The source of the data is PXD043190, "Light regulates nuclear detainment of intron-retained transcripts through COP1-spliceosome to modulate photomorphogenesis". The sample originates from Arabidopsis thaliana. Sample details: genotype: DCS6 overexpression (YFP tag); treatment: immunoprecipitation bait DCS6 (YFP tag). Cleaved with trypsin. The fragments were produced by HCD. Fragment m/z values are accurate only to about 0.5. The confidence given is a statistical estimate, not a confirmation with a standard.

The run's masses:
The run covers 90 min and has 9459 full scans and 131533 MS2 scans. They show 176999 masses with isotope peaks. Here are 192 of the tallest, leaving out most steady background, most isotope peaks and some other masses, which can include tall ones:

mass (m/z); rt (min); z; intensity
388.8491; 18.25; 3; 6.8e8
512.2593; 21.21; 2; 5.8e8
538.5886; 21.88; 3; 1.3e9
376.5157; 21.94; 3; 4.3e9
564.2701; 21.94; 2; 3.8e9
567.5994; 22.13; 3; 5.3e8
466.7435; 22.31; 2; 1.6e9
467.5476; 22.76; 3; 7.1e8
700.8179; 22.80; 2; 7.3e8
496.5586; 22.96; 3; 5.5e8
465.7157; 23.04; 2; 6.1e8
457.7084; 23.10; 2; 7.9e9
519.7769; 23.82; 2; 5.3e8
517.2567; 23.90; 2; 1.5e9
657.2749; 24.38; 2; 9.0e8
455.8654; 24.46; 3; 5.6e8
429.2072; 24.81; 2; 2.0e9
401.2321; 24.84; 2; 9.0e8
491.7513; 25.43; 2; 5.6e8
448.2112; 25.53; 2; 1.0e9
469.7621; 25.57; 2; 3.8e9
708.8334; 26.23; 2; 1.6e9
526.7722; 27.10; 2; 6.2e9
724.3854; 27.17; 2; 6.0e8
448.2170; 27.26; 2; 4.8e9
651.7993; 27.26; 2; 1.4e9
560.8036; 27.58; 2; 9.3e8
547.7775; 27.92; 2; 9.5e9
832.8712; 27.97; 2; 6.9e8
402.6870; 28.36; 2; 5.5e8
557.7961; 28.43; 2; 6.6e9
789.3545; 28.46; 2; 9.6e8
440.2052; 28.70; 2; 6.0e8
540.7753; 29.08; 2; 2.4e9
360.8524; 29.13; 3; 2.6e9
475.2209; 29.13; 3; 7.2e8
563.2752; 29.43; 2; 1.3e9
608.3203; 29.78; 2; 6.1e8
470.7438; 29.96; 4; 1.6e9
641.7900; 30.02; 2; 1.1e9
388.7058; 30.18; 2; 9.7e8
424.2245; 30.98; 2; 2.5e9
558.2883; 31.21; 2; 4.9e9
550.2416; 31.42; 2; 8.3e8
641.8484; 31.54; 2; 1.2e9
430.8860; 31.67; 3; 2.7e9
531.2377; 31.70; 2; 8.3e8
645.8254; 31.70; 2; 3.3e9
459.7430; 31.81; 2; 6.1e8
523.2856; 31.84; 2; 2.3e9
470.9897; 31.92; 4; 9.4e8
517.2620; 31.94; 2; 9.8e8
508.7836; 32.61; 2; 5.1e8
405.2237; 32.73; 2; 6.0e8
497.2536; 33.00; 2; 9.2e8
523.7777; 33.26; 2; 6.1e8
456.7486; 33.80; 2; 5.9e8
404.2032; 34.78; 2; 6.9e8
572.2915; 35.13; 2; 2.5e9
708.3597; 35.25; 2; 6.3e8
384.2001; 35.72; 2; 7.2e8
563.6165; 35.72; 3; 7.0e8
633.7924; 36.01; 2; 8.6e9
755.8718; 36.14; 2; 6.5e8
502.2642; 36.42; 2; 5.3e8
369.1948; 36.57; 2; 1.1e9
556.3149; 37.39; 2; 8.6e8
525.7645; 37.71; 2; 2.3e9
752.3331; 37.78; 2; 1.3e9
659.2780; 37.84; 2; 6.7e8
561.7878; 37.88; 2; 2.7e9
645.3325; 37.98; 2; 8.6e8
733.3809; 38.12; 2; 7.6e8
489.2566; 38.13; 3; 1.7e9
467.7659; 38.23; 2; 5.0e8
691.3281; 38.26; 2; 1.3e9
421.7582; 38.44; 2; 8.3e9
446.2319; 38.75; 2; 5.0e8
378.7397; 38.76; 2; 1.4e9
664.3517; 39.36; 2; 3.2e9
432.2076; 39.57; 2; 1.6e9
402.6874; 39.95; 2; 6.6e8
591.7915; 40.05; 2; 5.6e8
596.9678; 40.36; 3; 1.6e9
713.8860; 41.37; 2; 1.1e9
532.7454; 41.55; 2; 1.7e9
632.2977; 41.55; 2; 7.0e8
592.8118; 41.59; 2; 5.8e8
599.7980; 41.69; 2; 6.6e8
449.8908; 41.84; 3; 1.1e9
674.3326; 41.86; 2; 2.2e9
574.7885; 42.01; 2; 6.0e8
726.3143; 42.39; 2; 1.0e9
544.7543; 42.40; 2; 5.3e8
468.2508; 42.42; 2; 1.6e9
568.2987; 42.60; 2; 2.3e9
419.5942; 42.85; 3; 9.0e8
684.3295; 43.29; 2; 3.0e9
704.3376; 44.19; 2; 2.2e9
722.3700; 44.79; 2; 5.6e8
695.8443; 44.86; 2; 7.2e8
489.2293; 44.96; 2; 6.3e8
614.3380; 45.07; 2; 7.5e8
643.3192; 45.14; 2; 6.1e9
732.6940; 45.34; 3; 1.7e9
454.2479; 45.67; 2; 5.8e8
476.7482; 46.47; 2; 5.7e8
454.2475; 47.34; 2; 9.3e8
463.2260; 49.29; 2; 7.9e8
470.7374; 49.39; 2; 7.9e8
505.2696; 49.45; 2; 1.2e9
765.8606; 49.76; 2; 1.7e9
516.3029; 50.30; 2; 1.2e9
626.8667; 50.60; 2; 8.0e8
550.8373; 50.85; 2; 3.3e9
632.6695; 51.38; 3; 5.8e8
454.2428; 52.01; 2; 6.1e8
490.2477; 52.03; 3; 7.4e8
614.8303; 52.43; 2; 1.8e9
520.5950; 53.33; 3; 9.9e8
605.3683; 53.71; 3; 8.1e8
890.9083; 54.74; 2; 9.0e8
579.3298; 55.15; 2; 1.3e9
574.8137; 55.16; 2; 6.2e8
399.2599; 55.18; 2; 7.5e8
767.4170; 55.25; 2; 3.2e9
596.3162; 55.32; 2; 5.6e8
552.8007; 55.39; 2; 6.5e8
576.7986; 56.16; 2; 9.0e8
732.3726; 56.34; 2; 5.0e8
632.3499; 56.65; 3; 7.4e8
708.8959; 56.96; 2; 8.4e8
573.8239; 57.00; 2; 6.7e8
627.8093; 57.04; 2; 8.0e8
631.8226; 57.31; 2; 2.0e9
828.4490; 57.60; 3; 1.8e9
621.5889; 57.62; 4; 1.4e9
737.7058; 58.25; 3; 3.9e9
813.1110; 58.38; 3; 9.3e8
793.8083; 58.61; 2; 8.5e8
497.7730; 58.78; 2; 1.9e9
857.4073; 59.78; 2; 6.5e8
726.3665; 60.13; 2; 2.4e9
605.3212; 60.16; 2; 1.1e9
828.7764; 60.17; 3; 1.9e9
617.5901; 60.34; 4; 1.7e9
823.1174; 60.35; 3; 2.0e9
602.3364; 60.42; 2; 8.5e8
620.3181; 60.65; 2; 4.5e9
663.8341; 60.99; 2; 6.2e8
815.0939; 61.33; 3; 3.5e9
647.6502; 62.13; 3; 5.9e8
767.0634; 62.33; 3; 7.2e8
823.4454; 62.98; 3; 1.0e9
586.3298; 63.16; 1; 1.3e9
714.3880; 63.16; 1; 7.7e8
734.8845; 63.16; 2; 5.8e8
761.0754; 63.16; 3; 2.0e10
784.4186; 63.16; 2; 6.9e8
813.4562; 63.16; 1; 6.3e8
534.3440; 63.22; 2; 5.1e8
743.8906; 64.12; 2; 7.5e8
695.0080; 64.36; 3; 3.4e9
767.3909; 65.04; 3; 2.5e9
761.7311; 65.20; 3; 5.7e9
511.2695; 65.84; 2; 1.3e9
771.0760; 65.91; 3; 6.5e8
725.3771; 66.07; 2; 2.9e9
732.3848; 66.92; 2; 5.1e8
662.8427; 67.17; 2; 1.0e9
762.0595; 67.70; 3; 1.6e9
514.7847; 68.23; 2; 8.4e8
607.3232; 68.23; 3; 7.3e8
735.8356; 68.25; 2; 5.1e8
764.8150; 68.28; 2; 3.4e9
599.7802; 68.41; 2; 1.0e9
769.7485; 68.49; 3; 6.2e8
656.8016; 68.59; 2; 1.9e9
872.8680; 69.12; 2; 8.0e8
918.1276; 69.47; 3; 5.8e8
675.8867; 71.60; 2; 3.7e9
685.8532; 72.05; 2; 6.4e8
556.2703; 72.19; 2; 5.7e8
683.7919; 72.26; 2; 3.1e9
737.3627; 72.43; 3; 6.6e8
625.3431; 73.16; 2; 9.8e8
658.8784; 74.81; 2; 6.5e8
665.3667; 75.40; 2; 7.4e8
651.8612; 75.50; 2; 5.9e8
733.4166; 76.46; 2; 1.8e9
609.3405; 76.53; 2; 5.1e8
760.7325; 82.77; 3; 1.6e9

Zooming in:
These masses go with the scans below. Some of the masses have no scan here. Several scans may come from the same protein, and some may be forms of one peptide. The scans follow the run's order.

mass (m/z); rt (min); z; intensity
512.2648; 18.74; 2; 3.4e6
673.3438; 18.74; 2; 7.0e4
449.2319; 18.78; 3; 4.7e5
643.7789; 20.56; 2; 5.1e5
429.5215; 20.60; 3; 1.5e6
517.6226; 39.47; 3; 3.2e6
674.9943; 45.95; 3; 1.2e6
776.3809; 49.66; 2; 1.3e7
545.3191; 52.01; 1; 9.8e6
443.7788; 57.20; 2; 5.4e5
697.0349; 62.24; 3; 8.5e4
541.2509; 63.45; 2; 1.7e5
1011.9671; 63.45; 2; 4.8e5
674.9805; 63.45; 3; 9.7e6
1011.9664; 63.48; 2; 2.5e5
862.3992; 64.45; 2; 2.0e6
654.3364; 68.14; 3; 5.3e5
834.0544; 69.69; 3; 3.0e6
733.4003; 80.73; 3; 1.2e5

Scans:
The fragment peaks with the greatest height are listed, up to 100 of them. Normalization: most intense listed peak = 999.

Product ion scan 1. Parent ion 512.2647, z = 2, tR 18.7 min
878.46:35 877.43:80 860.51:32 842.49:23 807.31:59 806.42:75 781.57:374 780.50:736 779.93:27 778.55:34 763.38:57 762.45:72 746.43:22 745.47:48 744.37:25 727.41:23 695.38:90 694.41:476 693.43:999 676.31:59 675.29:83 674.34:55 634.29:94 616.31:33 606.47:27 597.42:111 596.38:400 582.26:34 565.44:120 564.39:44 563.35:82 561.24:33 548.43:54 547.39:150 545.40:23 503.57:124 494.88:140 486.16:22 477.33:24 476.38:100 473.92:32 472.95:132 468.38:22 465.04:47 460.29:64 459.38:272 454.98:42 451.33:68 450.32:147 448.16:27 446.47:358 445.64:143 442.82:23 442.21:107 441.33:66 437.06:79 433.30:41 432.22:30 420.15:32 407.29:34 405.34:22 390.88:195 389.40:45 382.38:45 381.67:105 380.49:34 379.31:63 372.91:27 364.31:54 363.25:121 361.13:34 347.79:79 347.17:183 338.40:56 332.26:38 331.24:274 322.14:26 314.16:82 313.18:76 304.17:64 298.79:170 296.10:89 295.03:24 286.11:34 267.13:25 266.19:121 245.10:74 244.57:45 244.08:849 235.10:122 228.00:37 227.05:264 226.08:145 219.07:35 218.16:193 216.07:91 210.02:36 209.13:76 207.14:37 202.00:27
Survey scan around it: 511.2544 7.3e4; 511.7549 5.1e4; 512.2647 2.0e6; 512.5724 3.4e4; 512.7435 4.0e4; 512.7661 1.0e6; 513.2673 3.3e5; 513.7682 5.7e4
Fragment matches: {"218.16": "y2 +AK", "459.38": "y4 +QL", "596.38": "y5 +H", "298.79": "y5^2", "693.43": "y6 +P", "780.50": "y7 +S", "390.88": "y7^2", "244.08": "b2 +DQ", "806.42": "b7", "877.43": "b8 +A", "762.45": "y7-H2O", "226.08": "b2-H2O", "227.05": "b2-NH3", "314.16": "b3-NH3", "675.29": "b6-H2O", "860.51": "b8-NH3", "216.07": "a2", "331.24": "y3 or b3", "347.17": "y6^2 or b6^2", "503.57": "precursor-H2O^2", "460.29": "y4+i", "597.42": "y5+i", "694.41": "y6+i", "781.57": "y7+i", "878.46": "b8+i"}
Proposed peptides:
* DQSPHQLAK (99%)

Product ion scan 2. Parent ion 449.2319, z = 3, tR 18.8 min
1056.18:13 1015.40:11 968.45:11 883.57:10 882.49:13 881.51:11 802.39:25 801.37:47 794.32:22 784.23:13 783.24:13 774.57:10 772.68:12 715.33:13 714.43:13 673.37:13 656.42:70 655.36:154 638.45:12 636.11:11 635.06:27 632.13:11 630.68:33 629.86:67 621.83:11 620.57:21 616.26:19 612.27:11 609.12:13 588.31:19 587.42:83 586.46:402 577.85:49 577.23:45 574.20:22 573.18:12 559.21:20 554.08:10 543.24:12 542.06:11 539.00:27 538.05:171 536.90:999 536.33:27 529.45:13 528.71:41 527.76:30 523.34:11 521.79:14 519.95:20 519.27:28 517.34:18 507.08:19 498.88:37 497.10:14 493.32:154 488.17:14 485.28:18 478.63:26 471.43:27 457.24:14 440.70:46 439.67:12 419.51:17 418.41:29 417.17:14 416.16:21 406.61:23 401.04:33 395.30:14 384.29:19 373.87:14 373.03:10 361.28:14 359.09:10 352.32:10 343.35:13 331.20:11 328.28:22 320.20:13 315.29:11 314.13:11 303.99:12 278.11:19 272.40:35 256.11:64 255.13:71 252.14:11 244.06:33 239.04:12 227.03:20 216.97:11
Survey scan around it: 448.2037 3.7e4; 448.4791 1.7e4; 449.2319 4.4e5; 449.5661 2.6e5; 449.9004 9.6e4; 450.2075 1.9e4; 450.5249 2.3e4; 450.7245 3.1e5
Fragment matches: {"272.40": "y2 +PR", "471.43": "y4 +AQ", "655.36": "y6 +PS", "328.28": "y6^2", "406.61": "y7^2 +R", "493.32": "y9^2 +SS", "536.90": "y10^2 +S", "629.86": "y12^2 +SV", "586.46": "y11^2 or b12^2", "656.42": "y6+i"}
Proposed peptides:
* SSVSSSRPSAQPR (99%)

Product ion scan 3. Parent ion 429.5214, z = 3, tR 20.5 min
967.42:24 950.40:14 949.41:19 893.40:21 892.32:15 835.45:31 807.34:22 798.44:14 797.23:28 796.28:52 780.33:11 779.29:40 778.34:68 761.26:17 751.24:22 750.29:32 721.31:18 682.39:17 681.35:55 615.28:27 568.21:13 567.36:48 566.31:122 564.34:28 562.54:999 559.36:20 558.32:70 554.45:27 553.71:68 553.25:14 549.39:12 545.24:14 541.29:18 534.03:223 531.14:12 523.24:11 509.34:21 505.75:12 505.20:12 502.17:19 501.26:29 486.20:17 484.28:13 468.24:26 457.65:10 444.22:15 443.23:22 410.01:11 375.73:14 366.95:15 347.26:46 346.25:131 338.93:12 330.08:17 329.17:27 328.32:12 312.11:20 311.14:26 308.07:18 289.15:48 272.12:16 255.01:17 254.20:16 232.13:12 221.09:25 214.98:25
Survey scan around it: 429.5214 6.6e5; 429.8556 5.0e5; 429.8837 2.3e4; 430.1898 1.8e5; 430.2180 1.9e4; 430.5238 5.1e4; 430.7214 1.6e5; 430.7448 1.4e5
Fragment matches: {"289.15": "y3 +GGR", "346.25": "y4 +G", "509.34": "y5 +Y", "566.31": "y6 +G", "681.35": "y7 +D", "796.28": "y8 +D", "534.03": "y11^2 +GGR", "562.54": "y12^2 +G", "221.09": "b2 +YG", "778.34": "b8", "329.17": "y4-NH3", "567.36": "y6+i", "682.39": "y7+i", "797.23": "y8+i"}
Proposed peptides:
* YGGGRDDGYGGGR (99%)

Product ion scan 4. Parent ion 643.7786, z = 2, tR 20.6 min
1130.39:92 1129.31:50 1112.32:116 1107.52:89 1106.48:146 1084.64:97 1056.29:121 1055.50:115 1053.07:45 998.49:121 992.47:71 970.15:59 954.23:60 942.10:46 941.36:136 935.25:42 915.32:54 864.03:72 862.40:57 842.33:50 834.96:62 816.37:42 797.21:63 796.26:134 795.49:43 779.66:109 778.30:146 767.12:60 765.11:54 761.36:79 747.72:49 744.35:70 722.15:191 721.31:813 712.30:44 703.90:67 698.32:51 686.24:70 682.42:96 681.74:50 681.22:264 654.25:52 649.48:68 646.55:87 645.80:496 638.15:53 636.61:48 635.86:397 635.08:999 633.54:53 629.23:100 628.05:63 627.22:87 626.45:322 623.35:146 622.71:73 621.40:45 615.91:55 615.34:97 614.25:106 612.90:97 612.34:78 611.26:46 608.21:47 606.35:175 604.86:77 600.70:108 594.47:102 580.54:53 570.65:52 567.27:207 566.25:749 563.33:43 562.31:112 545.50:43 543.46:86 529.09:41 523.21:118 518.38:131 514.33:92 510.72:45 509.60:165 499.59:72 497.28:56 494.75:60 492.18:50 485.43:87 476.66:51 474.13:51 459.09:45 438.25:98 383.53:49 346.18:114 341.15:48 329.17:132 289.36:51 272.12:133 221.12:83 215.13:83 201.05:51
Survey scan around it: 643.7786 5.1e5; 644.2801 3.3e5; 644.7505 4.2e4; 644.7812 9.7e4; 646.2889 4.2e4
Same neutral mass as scan 3, at another charge and at about the same time. Shared peaks include scan 3's b2, b8, y4, y6, y7, y8 and y12^2.
Fragment matches: {"346.18": "y4", "566.25": "y6 +GY", "681.22": "y7 +D", "796.26": "y8 +D", "562.31": "y12^2", "221.12": "b2 +YG", "606.35": "b6", "721.31": "b7 +D", "778.30": "b8 +G", "941.36": "b9 +Y", "998.49": "b10 +G", "1055.50": "b11 +G", "1112.32": "b12 +G", "215.13": "y2-NH3", "272.12": "y3-NH3", "329.17": "y4-NH3", "492.18": "y5-NH3", "992.47": "y10-NH3", "1106.48": "y12-NH3", "474.13": "b5-NH3", "761.36": "b8-NH3", "635.08": "precursor-H2O^2", "567.27": "y6+i", "722.15": "b7+i", "797.21": "y8+i", "1107.52": "y12-NH3+i"}
Proposed peptides:
* YGGGRDDGYGGGR (99%)

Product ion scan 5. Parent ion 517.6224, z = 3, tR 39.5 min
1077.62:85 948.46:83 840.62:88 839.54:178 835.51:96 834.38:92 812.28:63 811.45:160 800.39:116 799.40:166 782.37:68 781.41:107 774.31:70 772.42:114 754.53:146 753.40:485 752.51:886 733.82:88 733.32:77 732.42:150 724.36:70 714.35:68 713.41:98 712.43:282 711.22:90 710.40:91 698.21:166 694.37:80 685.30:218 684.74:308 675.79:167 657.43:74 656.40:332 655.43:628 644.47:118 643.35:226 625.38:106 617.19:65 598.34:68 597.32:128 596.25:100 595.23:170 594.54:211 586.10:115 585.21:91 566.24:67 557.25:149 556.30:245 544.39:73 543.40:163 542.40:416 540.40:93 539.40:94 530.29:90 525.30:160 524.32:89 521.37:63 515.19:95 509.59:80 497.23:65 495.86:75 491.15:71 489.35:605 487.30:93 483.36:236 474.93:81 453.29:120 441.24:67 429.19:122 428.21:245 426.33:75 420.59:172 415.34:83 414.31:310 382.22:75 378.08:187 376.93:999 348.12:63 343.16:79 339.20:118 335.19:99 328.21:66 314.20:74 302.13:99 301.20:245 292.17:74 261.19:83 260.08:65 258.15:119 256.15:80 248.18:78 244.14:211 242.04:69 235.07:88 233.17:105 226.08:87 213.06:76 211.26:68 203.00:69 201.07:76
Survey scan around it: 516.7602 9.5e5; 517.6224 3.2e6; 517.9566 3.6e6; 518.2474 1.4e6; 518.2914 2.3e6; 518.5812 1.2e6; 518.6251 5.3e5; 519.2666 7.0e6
Fragment matches: {"244.14": "y2 +PK", "301.20": "y3 +G", "414.31": "y4 +L", "542.40": "y5 +Q", "655.43": "y6 +L", "328.21": "y6^2", "752.51": "y7 +P", "376.93": "y7^2", "839.54": "y8 +S", "420.59": "y8^2", "698.21": "y14^2", "382.22": "b4", "453.29": "b5 +A", "597.32": "b7 +SG", "712.43": "b8 +D", "799.40": "b9 +S", "524.32": "y5-H2O", "525.30": "y5-NH3", "781.41": "b9-H2O", "415.34": "y4+i", "543.40": "y5+i", "656.40": "y6+i", "713.41": "b8+i", "753.40": "y7+i", "840.62": "y8+i"}
Proposed peptides:
* GVKPASGDSPLQLGPK (99%)

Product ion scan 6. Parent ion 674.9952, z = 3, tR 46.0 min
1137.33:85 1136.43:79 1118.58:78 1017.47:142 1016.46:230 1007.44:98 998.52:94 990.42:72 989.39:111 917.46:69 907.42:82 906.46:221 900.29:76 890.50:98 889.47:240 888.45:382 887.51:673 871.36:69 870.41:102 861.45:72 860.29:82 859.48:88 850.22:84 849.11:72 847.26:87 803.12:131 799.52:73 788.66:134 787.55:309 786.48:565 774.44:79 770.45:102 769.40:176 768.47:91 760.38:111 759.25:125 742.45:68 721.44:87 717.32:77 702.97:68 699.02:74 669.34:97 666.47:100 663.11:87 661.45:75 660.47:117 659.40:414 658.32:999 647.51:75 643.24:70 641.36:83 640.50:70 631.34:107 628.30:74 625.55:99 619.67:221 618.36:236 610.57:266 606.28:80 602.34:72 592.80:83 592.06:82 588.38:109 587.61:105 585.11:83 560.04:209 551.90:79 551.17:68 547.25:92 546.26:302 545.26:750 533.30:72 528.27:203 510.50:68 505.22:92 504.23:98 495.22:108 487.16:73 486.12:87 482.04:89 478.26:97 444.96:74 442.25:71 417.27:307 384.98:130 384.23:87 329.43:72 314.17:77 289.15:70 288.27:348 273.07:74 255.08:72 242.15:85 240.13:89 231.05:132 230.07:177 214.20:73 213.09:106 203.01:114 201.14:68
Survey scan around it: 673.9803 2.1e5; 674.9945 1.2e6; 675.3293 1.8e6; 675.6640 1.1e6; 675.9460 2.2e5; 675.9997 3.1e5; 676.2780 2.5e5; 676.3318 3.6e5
Fragment matches: {"288.27": "y2 +LR", "417.27": "y3 +E", "545.26": "y4 +Q", "658.32": "y5 +L", "786.48": "y6 +Q", "887.51": "y7 +T", "1016.46": "y8 +E", "273.07": "b3 +NGT", "759.25": "b8", "906.46": "b9 +F", "1007.44": "b10 +T", "504.23": "b10^2", "1136.43": "b11 +E", "528.27": "y4-NH3", "641.36": "y5-NH3", "768.47": "y6-H2O", "769.40": "y6-NH3", "998.52": "y8-H2O", "917.46": "y16-H2O^2", "255.08": "b3-H2O", "628.30": "b6-NH3", "495.22": "b10-H2O^2", "1118.58": "b11-H2O", "859.48": "b16-H2O^2", "669.34": "precursor-H2O^3", "546.26": "y4+i", "659.40": "y5+i", "770.45": "y6-NH3+i", "787.55": "y6+i", "888.45": "y7+i", "907.42": "b9+i", "1017.47": "y8+i"}
Proposed peptides:
* NGTEKDGGFTETQLQELR (99%)

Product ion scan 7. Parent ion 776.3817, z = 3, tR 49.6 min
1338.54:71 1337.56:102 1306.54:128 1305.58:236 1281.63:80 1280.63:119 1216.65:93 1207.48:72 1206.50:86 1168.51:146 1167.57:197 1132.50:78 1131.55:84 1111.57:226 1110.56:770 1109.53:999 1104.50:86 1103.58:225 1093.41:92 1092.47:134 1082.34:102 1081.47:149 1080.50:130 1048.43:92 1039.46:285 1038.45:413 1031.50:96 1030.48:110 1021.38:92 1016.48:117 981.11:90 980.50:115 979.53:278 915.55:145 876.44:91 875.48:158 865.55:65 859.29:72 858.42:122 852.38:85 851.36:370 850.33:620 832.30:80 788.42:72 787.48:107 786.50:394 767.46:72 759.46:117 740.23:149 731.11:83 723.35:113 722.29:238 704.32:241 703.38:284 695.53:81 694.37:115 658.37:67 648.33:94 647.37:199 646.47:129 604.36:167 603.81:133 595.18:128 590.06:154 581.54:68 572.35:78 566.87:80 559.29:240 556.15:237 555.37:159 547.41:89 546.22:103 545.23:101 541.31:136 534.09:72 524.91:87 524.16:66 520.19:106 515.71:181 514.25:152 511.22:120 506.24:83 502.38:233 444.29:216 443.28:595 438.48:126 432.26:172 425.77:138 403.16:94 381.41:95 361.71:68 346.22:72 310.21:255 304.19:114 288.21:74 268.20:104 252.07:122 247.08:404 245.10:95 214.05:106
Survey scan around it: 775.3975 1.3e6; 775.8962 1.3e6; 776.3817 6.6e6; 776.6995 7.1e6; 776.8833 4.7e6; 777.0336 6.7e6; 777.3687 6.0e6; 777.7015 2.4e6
Fragment matches: no ion series assigned
Proposed peptides: no confident match

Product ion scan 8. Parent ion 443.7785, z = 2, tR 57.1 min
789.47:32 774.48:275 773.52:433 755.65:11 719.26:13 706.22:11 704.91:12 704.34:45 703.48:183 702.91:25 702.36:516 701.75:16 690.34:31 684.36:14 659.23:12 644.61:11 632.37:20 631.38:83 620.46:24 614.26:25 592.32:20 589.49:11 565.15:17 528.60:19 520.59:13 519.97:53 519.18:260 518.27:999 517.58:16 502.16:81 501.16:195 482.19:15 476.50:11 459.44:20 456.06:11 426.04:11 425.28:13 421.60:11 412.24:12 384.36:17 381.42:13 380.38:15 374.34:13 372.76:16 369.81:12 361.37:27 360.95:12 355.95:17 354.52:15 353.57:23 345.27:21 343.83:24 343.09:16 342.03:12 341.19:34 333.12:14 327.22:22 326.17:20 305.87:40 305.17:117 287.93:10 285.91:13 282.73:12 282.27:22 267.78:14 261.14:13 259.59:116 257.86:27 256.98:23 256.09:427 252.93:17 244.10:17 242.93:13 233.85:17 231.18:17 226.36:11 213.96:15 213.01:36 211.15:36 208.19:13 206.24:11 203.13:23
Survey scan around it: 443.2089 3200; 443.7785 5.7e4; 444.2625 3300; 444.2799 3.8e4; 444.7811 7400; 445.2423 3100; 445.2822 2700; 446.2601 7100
Fragment matches: {"518.27": "y4", "259.59": "y4^2", "631.38": "y5 +I", "702.36": "y6 +A", "773.52": "y7 +A", "256.09": "b3 +IAA", "305.17": "y2-NH3", "614.26": "y5-NH3", "341.19": "a4", "519.18": "y4+i", "632.37": "y5+i", "774.48": "y7+i"}
Proposed peptides:
* IAAIPVFR (99%)

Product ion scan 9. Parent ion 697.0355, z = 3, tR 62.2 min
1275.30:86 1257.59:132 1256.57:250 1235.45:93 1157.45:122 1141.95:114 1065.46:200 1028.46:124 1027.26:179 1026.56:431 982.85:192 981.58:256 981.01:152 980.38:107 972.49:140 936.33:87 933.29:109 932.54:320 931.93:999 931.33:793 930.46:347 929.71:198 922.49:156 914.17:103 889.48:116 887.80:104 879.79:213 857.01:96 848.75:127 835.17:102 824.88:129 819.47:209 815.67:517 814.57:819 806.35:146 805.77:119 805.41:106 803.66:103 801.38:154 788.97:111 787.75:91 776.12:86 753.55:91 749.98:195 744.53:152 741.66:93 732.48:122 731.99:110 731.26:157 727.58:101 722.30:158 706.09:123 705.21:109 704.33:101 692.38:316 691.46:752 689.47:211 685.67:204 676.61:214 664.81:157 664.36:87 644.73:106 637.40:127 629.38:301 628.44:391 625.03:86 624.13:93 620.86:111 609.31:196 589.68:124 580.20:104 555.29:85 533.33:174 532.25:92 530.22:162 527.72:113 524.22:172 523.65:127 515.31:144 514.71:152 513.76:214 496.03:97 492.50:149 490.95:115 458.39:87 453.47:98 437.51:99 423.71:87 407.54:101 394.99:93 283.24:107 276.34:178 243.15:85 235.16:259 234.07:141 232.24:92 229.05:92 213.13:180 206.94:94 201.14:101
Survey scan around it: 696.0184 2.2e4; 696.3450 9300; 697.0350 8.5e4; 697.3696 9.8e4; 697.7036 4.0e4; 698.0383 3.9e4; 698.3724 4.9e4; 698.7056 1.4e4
Fragment matches: {"515.31": "y4", "628.44": "y5 +L", "727.58": "y6 +V", "814.57": "y7 +S", "929.71": "y8 +D", "1026.56": "y9 +P", "513.76": "y9^2", "749.98": "y13^2", "931.93": "y16^2 +SFE", "981.01": "y17^2 +V", "532.25": "b9^2", "691.46": "precursor-H2O^3", "815.67": "y7+i"}
Proposed peptides:
* KVSFEDKDNPDSVLNLLR (99%)

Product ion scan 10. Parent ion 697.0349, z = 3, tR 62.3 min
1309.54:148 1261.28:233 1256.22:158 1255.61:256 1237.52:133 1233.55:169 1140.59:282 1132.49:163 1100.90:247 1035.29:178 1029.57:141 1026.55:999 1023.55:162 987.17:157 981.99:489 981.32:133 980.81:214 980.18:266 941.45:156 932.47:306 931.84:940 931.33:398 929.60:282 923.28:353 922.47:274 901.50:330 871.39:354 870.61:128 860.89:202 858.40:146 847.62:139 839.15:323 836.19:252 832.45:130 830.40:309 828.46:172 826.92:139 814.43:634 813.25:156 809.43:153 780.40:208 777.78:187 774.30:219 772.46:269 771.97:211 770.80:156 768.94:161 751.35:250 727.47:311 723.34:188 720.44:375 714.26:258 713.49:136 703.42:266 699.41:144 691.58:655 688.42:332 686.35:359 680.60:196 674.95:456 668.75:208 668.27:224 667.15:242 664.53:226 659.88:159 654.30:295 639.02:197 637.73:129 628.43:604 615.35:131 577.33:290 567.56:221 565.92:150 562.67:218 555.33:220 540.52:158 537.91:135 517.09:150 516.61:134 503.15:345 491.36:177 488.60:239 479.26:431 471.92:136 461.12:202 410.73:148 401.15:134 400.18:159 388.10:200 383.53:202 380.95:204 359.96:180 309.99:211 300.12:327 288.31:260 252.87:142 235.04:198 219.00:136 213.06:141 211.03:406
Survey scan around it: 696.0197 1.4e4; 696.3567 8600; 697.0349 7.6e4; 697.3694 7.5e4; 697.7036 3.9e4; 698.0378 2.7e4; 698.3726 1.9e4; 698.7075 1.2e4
The same precursor as scan 9 and at about the same time. The peaks in common include scan 9's y5, y6, y8, y9 and y16^2.
Fragment matches: {"288.31": "y2 +LR", "628.43": "y5 +LNL", "727.47": "y6 +V", "929.60": "y8 +DS", "1026.55": "y9 +P", "1140.59": "y10 +N", "1255.61": "y11 +D", "931.84": "y16^2", "901.50": "b16^2", "814.43": "y7 or y14^2"}
Proposed peptides:
* KVSFEDKDNPDSVLNLLR (98%)

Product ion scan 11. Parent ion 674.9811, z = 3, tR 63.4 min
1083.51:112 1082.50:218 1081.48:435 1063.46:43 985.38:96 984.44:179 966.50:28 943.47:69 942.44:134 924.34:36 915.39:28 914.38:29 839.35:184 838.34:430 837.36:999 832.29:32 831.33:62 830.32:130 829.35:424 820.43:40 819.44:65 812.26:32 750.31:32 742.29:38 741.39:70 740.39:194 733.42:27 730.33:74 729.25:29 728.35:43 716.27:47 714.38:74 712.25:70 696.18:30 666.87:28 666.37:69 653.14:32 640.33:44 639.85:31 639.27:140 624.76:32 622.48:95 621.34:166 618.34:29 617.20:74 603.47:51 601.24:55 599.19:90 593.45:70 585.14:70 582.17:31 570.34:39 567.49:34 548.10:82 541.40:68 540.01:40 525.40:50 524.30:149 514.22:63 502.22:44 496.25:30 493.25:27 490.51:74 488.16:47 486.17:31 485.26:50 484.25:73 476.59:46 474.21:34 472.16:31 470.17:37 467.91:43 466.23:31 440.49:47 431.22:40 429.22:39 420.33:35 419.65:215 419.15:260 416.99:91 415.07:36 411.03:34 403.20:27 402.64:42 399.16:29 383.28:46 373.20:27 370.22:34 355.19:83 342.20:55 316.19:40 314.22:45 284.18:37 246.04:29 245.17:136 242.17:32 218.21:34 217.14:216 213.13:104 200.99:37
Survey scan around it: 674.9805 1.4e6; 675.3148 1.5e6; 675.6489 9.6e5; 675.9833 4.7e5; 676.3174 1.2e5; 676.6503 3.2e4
Fragment matches: {"524.30": "y4", "639.27": "y5 +D", "740.39": "y6 +T", "837.36": "y7 +P", "419.15": "y7^2", "984.44": "y8 +F", "1081.48": "y9 +P", "213.13": "b2 +IV", "342.20": "b3 +E", "399.16": "b4 +G", "514.22": "b5 +D", "714.38": "b7 +AE", "829.35": "b8 +D", "942.44": "b9 +L", "621.34": "y5-H2O", "496.25": "b5-H2O", "314.22": "a3", "525.40": "y4+i", "830.32": "b8+i", "838.34": "y7+i", "943.47": "b9+i", "985.38": "y8+i", "1082.50": "y9+i"}
Proposed peptides:
* IVEGDAEDLPFPTDYADR (99%)

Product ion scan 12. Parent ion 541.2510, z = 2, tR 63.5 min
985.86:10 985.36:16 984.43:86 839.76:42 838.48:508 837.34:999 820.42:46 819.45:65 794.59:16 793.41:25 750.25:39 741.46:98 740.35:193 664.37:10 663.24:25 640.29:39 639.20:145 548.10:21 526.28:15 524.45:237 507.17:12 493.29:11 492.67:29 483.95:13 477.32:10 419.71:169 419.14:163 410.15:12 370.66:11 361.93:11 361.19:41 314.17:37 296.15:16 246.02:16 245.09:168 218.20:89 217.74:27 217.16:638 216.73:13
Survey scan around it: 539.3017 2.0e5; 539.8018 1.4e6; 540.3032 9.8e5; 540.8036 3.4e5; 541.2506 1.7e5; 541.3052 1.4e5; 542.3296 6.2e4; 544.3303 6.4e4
Relative to scan 11, this peptide measures about 941.43 Da lighter. The two peak together, so the shorter may have broken off the longer in the ion source. The peaks in common include scan 11's y5, y6, y7, y7^2 and y8.
Fragment matches: {"361.19": "y3 +ADR", "639.20": "y5 +DY", "740.35": "y6 +T", "837.34": "y7 +P", "419.14": "y7^2", "984.43": "y8 +F", "492.67": "y8^2", "245.09": "b2 +PF", "819.45": "y7-H2O", "217.16": "a2", "314.17": "a3", "640.29": "y5+i", "741.46": "y6+i", "838.48": "y7+i", "985.36": "y8+i"}
Proposed peptides:
* PFPTDYADR (99%)

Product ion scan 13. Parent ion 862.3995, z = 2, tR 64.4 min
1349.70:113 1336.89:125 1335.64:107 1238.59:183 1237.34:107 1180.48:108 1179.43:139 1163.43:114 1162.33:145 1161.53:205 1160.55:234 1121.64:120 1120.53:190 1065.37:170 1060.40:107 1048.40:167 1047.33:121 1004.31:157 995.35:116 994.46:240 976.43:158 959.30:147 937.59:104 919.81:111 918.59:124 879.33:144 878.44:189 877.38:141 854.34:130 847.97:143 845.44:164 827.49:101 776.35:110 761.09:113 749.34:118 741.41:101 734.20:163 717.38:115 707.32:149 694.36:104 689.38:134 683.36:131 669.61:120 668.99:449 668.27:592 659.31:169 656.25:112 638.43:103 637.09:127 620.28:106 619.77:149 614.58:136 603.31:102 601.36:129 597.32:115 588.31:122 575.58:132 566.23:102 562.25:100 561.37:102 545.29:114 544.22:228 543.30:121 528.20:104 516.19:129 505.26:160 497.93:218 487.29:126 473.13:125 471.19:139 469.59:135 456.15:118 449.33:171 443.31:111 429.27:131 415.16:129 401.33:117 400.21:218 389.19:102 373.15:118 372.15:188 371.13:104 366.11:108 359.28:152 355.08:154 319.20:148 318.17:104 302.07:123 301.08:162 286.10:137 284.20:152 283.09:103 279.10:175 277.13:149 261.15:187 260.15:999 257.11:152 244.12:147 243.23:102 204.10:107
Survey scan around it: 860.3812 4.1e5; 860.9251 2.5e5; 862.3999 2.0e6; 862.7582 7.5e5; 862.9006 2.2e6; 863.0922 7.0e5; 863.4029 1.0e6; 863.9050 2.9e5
Fragment matches: {"260.15": "y2 +IQ", "359.28": "y3 +V", "545.29": "y4 +W", "659.31": "y5 +N", "301.08": "b3 +ATQ", "429.27": "b4 +Q", "544.22": "b5 +D", "707.32": "b6 +Y", "994.46": "b9 +SEA", "1065.37": "b10 +A", "1179.43": "b11 +N", "283.09": "b3-H2O", "284.20": "b3-NH3", "1048.40": "b10-NH3", "516.19": "a5", "995.35": "b9+i"}
Proposed peptides:
* ATQQDYSEAANWVIQ (99%)

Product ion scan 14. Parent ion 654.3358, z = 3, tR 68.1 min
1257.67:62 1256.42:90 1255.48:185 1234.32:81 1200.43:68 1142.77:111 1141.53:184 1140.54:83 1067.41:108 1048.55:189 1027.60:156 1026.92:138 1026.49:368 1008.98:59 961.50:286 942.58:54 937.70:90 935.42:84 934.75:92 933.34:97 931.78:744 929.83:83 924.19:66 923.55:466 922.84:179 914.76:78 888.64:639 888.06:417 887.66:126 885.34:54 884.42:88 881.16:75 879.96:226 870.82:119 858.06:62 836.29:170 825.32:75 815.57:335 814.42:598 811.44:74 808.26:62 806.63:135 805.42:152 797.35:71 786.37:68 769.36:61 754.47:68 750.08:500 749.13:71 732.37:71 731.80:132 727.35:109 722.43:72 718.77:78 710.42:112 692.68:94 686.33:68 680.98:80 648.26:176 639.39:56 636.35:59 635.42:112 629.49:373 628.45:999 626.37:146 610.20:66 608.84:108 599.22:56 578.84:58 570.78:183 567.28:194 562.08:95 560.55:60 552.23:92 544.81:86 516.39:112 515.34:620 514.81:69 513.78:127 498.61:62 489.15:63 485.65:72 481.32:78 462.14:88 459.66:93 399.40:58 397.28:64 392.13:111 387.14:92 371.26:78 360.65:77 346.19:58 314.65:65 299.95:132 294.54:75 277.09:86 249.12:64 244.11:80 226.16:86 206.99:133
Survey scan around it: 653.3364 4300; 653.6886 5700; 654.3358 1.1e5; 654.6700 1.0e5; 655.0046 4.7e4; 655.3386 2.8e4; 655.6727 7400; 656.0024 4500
Compared with scan 10, the neutral mass is about 128.10 Da lighter. Shared peaks include that scan's y6, y9, y10, y11 and y16^2.
Fragment matches: {"515.34": "y4", "314.65": "y5^2 +L", "727.35": "y6 +V", "1026.49": "y9 +PDS", "513.78": "y9^2", "1140.54": "y10 +N", "570.78": "y10^2", "1255.48": "y11 +D", "692.68": "y12^2 +K", "462.14": "y12^3", "750.08": "y13^2 +D", "888.06": "y15^2 +FE", "931.78": "y16^2 +S", "935.42": "b8", "1234.32": "b11 +PDS", "710.42": "y6-NH3", "608.84": "b11-H2O^2", "628.45": "y5 or y11^2", "814.42": "y7 or y14^2", "516.39": "y4+i", "1256.42": "y11+i"}
Proposed peptides:
* VSFEDKDNPDSVLNLLR (99%)

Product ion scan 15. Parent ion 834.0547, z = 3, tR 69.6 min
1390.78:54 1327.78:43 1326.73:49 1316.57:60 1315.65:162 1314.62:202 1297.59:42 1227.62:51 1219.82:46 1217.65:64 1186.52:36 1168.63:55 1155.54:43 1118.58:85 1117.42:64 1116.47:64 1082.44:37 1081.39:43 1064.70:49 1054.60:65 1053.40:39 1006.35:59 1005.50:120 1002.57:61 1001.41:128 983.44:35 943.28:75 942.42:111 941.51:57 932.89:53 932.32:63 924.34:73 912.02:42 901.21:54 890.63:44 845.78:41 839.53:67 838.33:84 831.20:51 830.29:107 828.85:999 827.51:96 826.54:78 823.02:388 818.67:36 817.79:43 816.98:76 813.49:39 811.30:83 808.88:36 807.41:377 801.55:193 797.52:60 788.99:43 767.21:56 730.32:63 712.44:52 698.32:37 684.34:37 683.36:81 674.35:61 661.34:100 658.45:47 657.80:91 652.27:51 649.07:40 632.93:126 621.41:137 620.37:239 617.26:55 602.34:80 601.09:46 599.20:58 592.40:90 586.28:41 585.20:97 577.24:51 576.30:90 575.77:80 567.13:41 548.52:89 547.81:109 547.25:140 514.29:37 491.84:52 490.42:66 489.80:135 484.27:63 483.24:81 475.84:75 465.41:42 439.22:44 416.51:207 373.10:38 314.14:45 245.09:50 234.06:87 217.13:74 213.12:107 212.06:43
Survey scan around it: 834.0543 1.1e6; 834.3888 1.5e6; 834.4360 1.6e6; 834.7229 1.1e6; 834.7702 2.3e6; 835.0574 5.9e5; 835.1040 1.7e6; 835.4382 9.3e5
Compared with scan 11, the neutral mass is about 477.22 Da heavier. Shared peaks include that scan's b2, b5 and b9. Moved by the same mass, divided by the ion's charge: scan 11's y4 to 1001.41 (y9 here), y5 to 1116.47 (y10 here), y6 to 1217.65 (y11 here), y7 to 1314.62 (y12 here), y7^2 to 657.80 (y12^2 here).
Fragment matches: {"234.06": "y3 +SAG", "652.27": "y6 +RYV", "838.33": "y8 +AD", "1001.41": "y9 +Y", "1116.47": "y10 +D", "1217.65": "y11 +T", "1314.62": "y12 +P", "657.80": "y12^2", "213.12": "b2 +IV", "514.29": "b5 +EGD", "585.20": "b6 +A", "942.42": "b9 +EDL", "1186.52": "b11 +PF", "983.44": "y9-H2O", "827.51": "y15-H2O^2", "811.30": "b8-H2O", "823.02": "b15-H2O^2", "314.14": "a3", "586.28": "b6+i", "943.28": "b9+i", "1002.57": "y9+i", "1315.65": "y12+i"}
Proposed peptides:
* IVEGDAEDLPFPTDYADRYVSAG (99%)

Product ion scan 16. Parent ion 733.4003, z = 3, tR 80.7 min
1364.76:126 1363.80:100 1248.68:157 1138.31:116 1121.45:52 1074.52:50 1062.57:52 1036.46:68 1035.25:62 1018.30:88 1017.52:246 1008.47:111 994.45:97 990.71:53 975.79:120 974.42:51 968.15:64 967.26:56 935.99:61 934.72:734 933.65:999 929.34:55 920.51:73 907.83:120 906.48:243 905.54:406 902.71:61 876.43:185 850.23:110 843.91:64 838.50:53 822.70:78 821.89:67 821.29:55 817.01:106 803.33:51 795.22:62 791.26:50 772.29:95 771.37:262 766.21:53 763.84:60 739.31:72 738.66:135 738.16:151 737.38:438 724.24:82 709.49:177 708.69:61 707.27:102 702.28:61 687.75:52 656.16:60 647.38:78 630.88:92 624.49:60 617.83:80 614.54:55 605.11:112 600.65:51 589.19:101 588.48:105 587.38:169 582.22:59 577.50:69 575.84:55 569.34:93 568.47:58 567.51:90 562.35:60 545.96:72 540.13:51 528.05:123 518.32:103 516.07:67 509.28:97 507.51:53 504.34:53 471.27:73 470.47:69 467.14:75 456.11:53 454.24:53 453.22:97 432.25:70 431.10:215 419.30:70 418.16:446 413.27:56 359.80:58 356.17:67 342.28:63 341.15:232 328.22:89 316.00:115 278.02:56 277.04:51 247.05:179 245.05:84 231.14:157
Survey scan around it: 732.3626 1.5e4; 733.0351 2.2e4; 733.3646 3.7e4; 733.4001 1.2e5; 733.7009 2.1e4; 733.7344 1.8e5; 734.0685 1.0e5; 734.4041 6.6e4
Fragment matches: {"231.14": "y2 +VL", "1364.76": "y13", "470.47": "b4", "567.51": "b5 +P", "737.38": "b7 +GI", "418.16": "b8^2 +P", "933.65": "b9 +V", "589.19": "b11^2 +PF", "1248.68": "b12 +A", "1363.80": "b13 +D", "453.22": "b4-NH3", "709.49": "a7", "905.54": "a9", "934.72": "b9+i"}
Proposed peptides:
* ILSRPGIPVPFADPAGDYTVL (99%)

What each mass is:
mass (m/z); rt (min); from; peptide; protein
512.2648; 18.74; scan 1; DQSPHQLAK; VTE3
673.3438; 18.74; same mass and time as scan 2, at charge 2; SSVSSSRPSAQPR; VTE3
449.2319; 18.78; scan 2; SSVSSSRPSAQPR; VTE3
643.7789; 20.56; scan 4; YGGGRDDGYGGGR; hypothetical protein (A0A7G2EM26)
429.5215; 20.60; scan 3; YGGGRDDGYGGGR; hypothetical protein (A0A7G2EM26)
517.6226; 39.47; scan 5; GVKPASGDSPLQLGPK; VTE3
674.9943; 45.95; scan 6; NGTEKDGGFTETQLQELR; STN7
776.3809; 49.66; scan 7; unassigned; -
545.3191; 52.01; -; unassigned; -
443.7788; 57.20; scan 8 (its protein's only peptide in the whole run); IAAIPVFR; F15I1.22 (Q9SYH0) (rests on one peptide)
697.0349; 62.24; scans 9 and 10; KVSFEDKDNPDSVLNLLR; Mitochondrial transcription termination factor family protein (A0A178WFG8)
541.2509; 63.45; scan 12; PFPTDYADR; VTE3
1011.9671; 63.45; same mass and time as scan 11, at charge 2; IVEGDAEDLPFPTDYADR; VTE3
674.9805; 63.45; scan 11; IVEGDAEDLPFPTDYADR; VTE3
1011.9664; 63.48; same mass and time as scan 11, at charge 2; IVEGDAEDLPFPTDYADR; VTE3
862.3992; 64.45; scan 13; ATQQDYSEAANWVIQ; STN7
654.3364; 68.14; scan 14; VSFEDKDNPDSVLNLLR; Mitochondrial transcription termination factor family protein (A0A178WFG8)
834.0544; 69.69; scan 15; IVEGDAEDLPFPTDYADRYVSAG; VTE3
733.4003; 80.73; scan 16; ILSRPGIPVPFADPAGDYTVL; SKS6 (A0A178W7S3)

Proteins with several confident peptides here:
- Scans 1, 2, 5, 11, 12 and 15: 6 peptides of 2-methyl-6-phytyl-1,4-hydroquinone methyltransferase, chloroplastic (VTE3, Q9LY74). These scans cover residues 53-65, 141-149, 161-183 and 275-290 of its 338 residues.
- Scans 6 and 13: 2 peptides of Serine/threonine-protein kinase STN7, chloroplastic (STN7, Q9S713). These scans cover residues 473-487 and 492-509 of its 562 residues.
- Scans 9, 10 and 14: 2 peptides of Mitochondrial transcription termination factor family protein (AXX17_At1g55220, A0A178WFG8). These scans cover residues 75-92 of its 418 residues.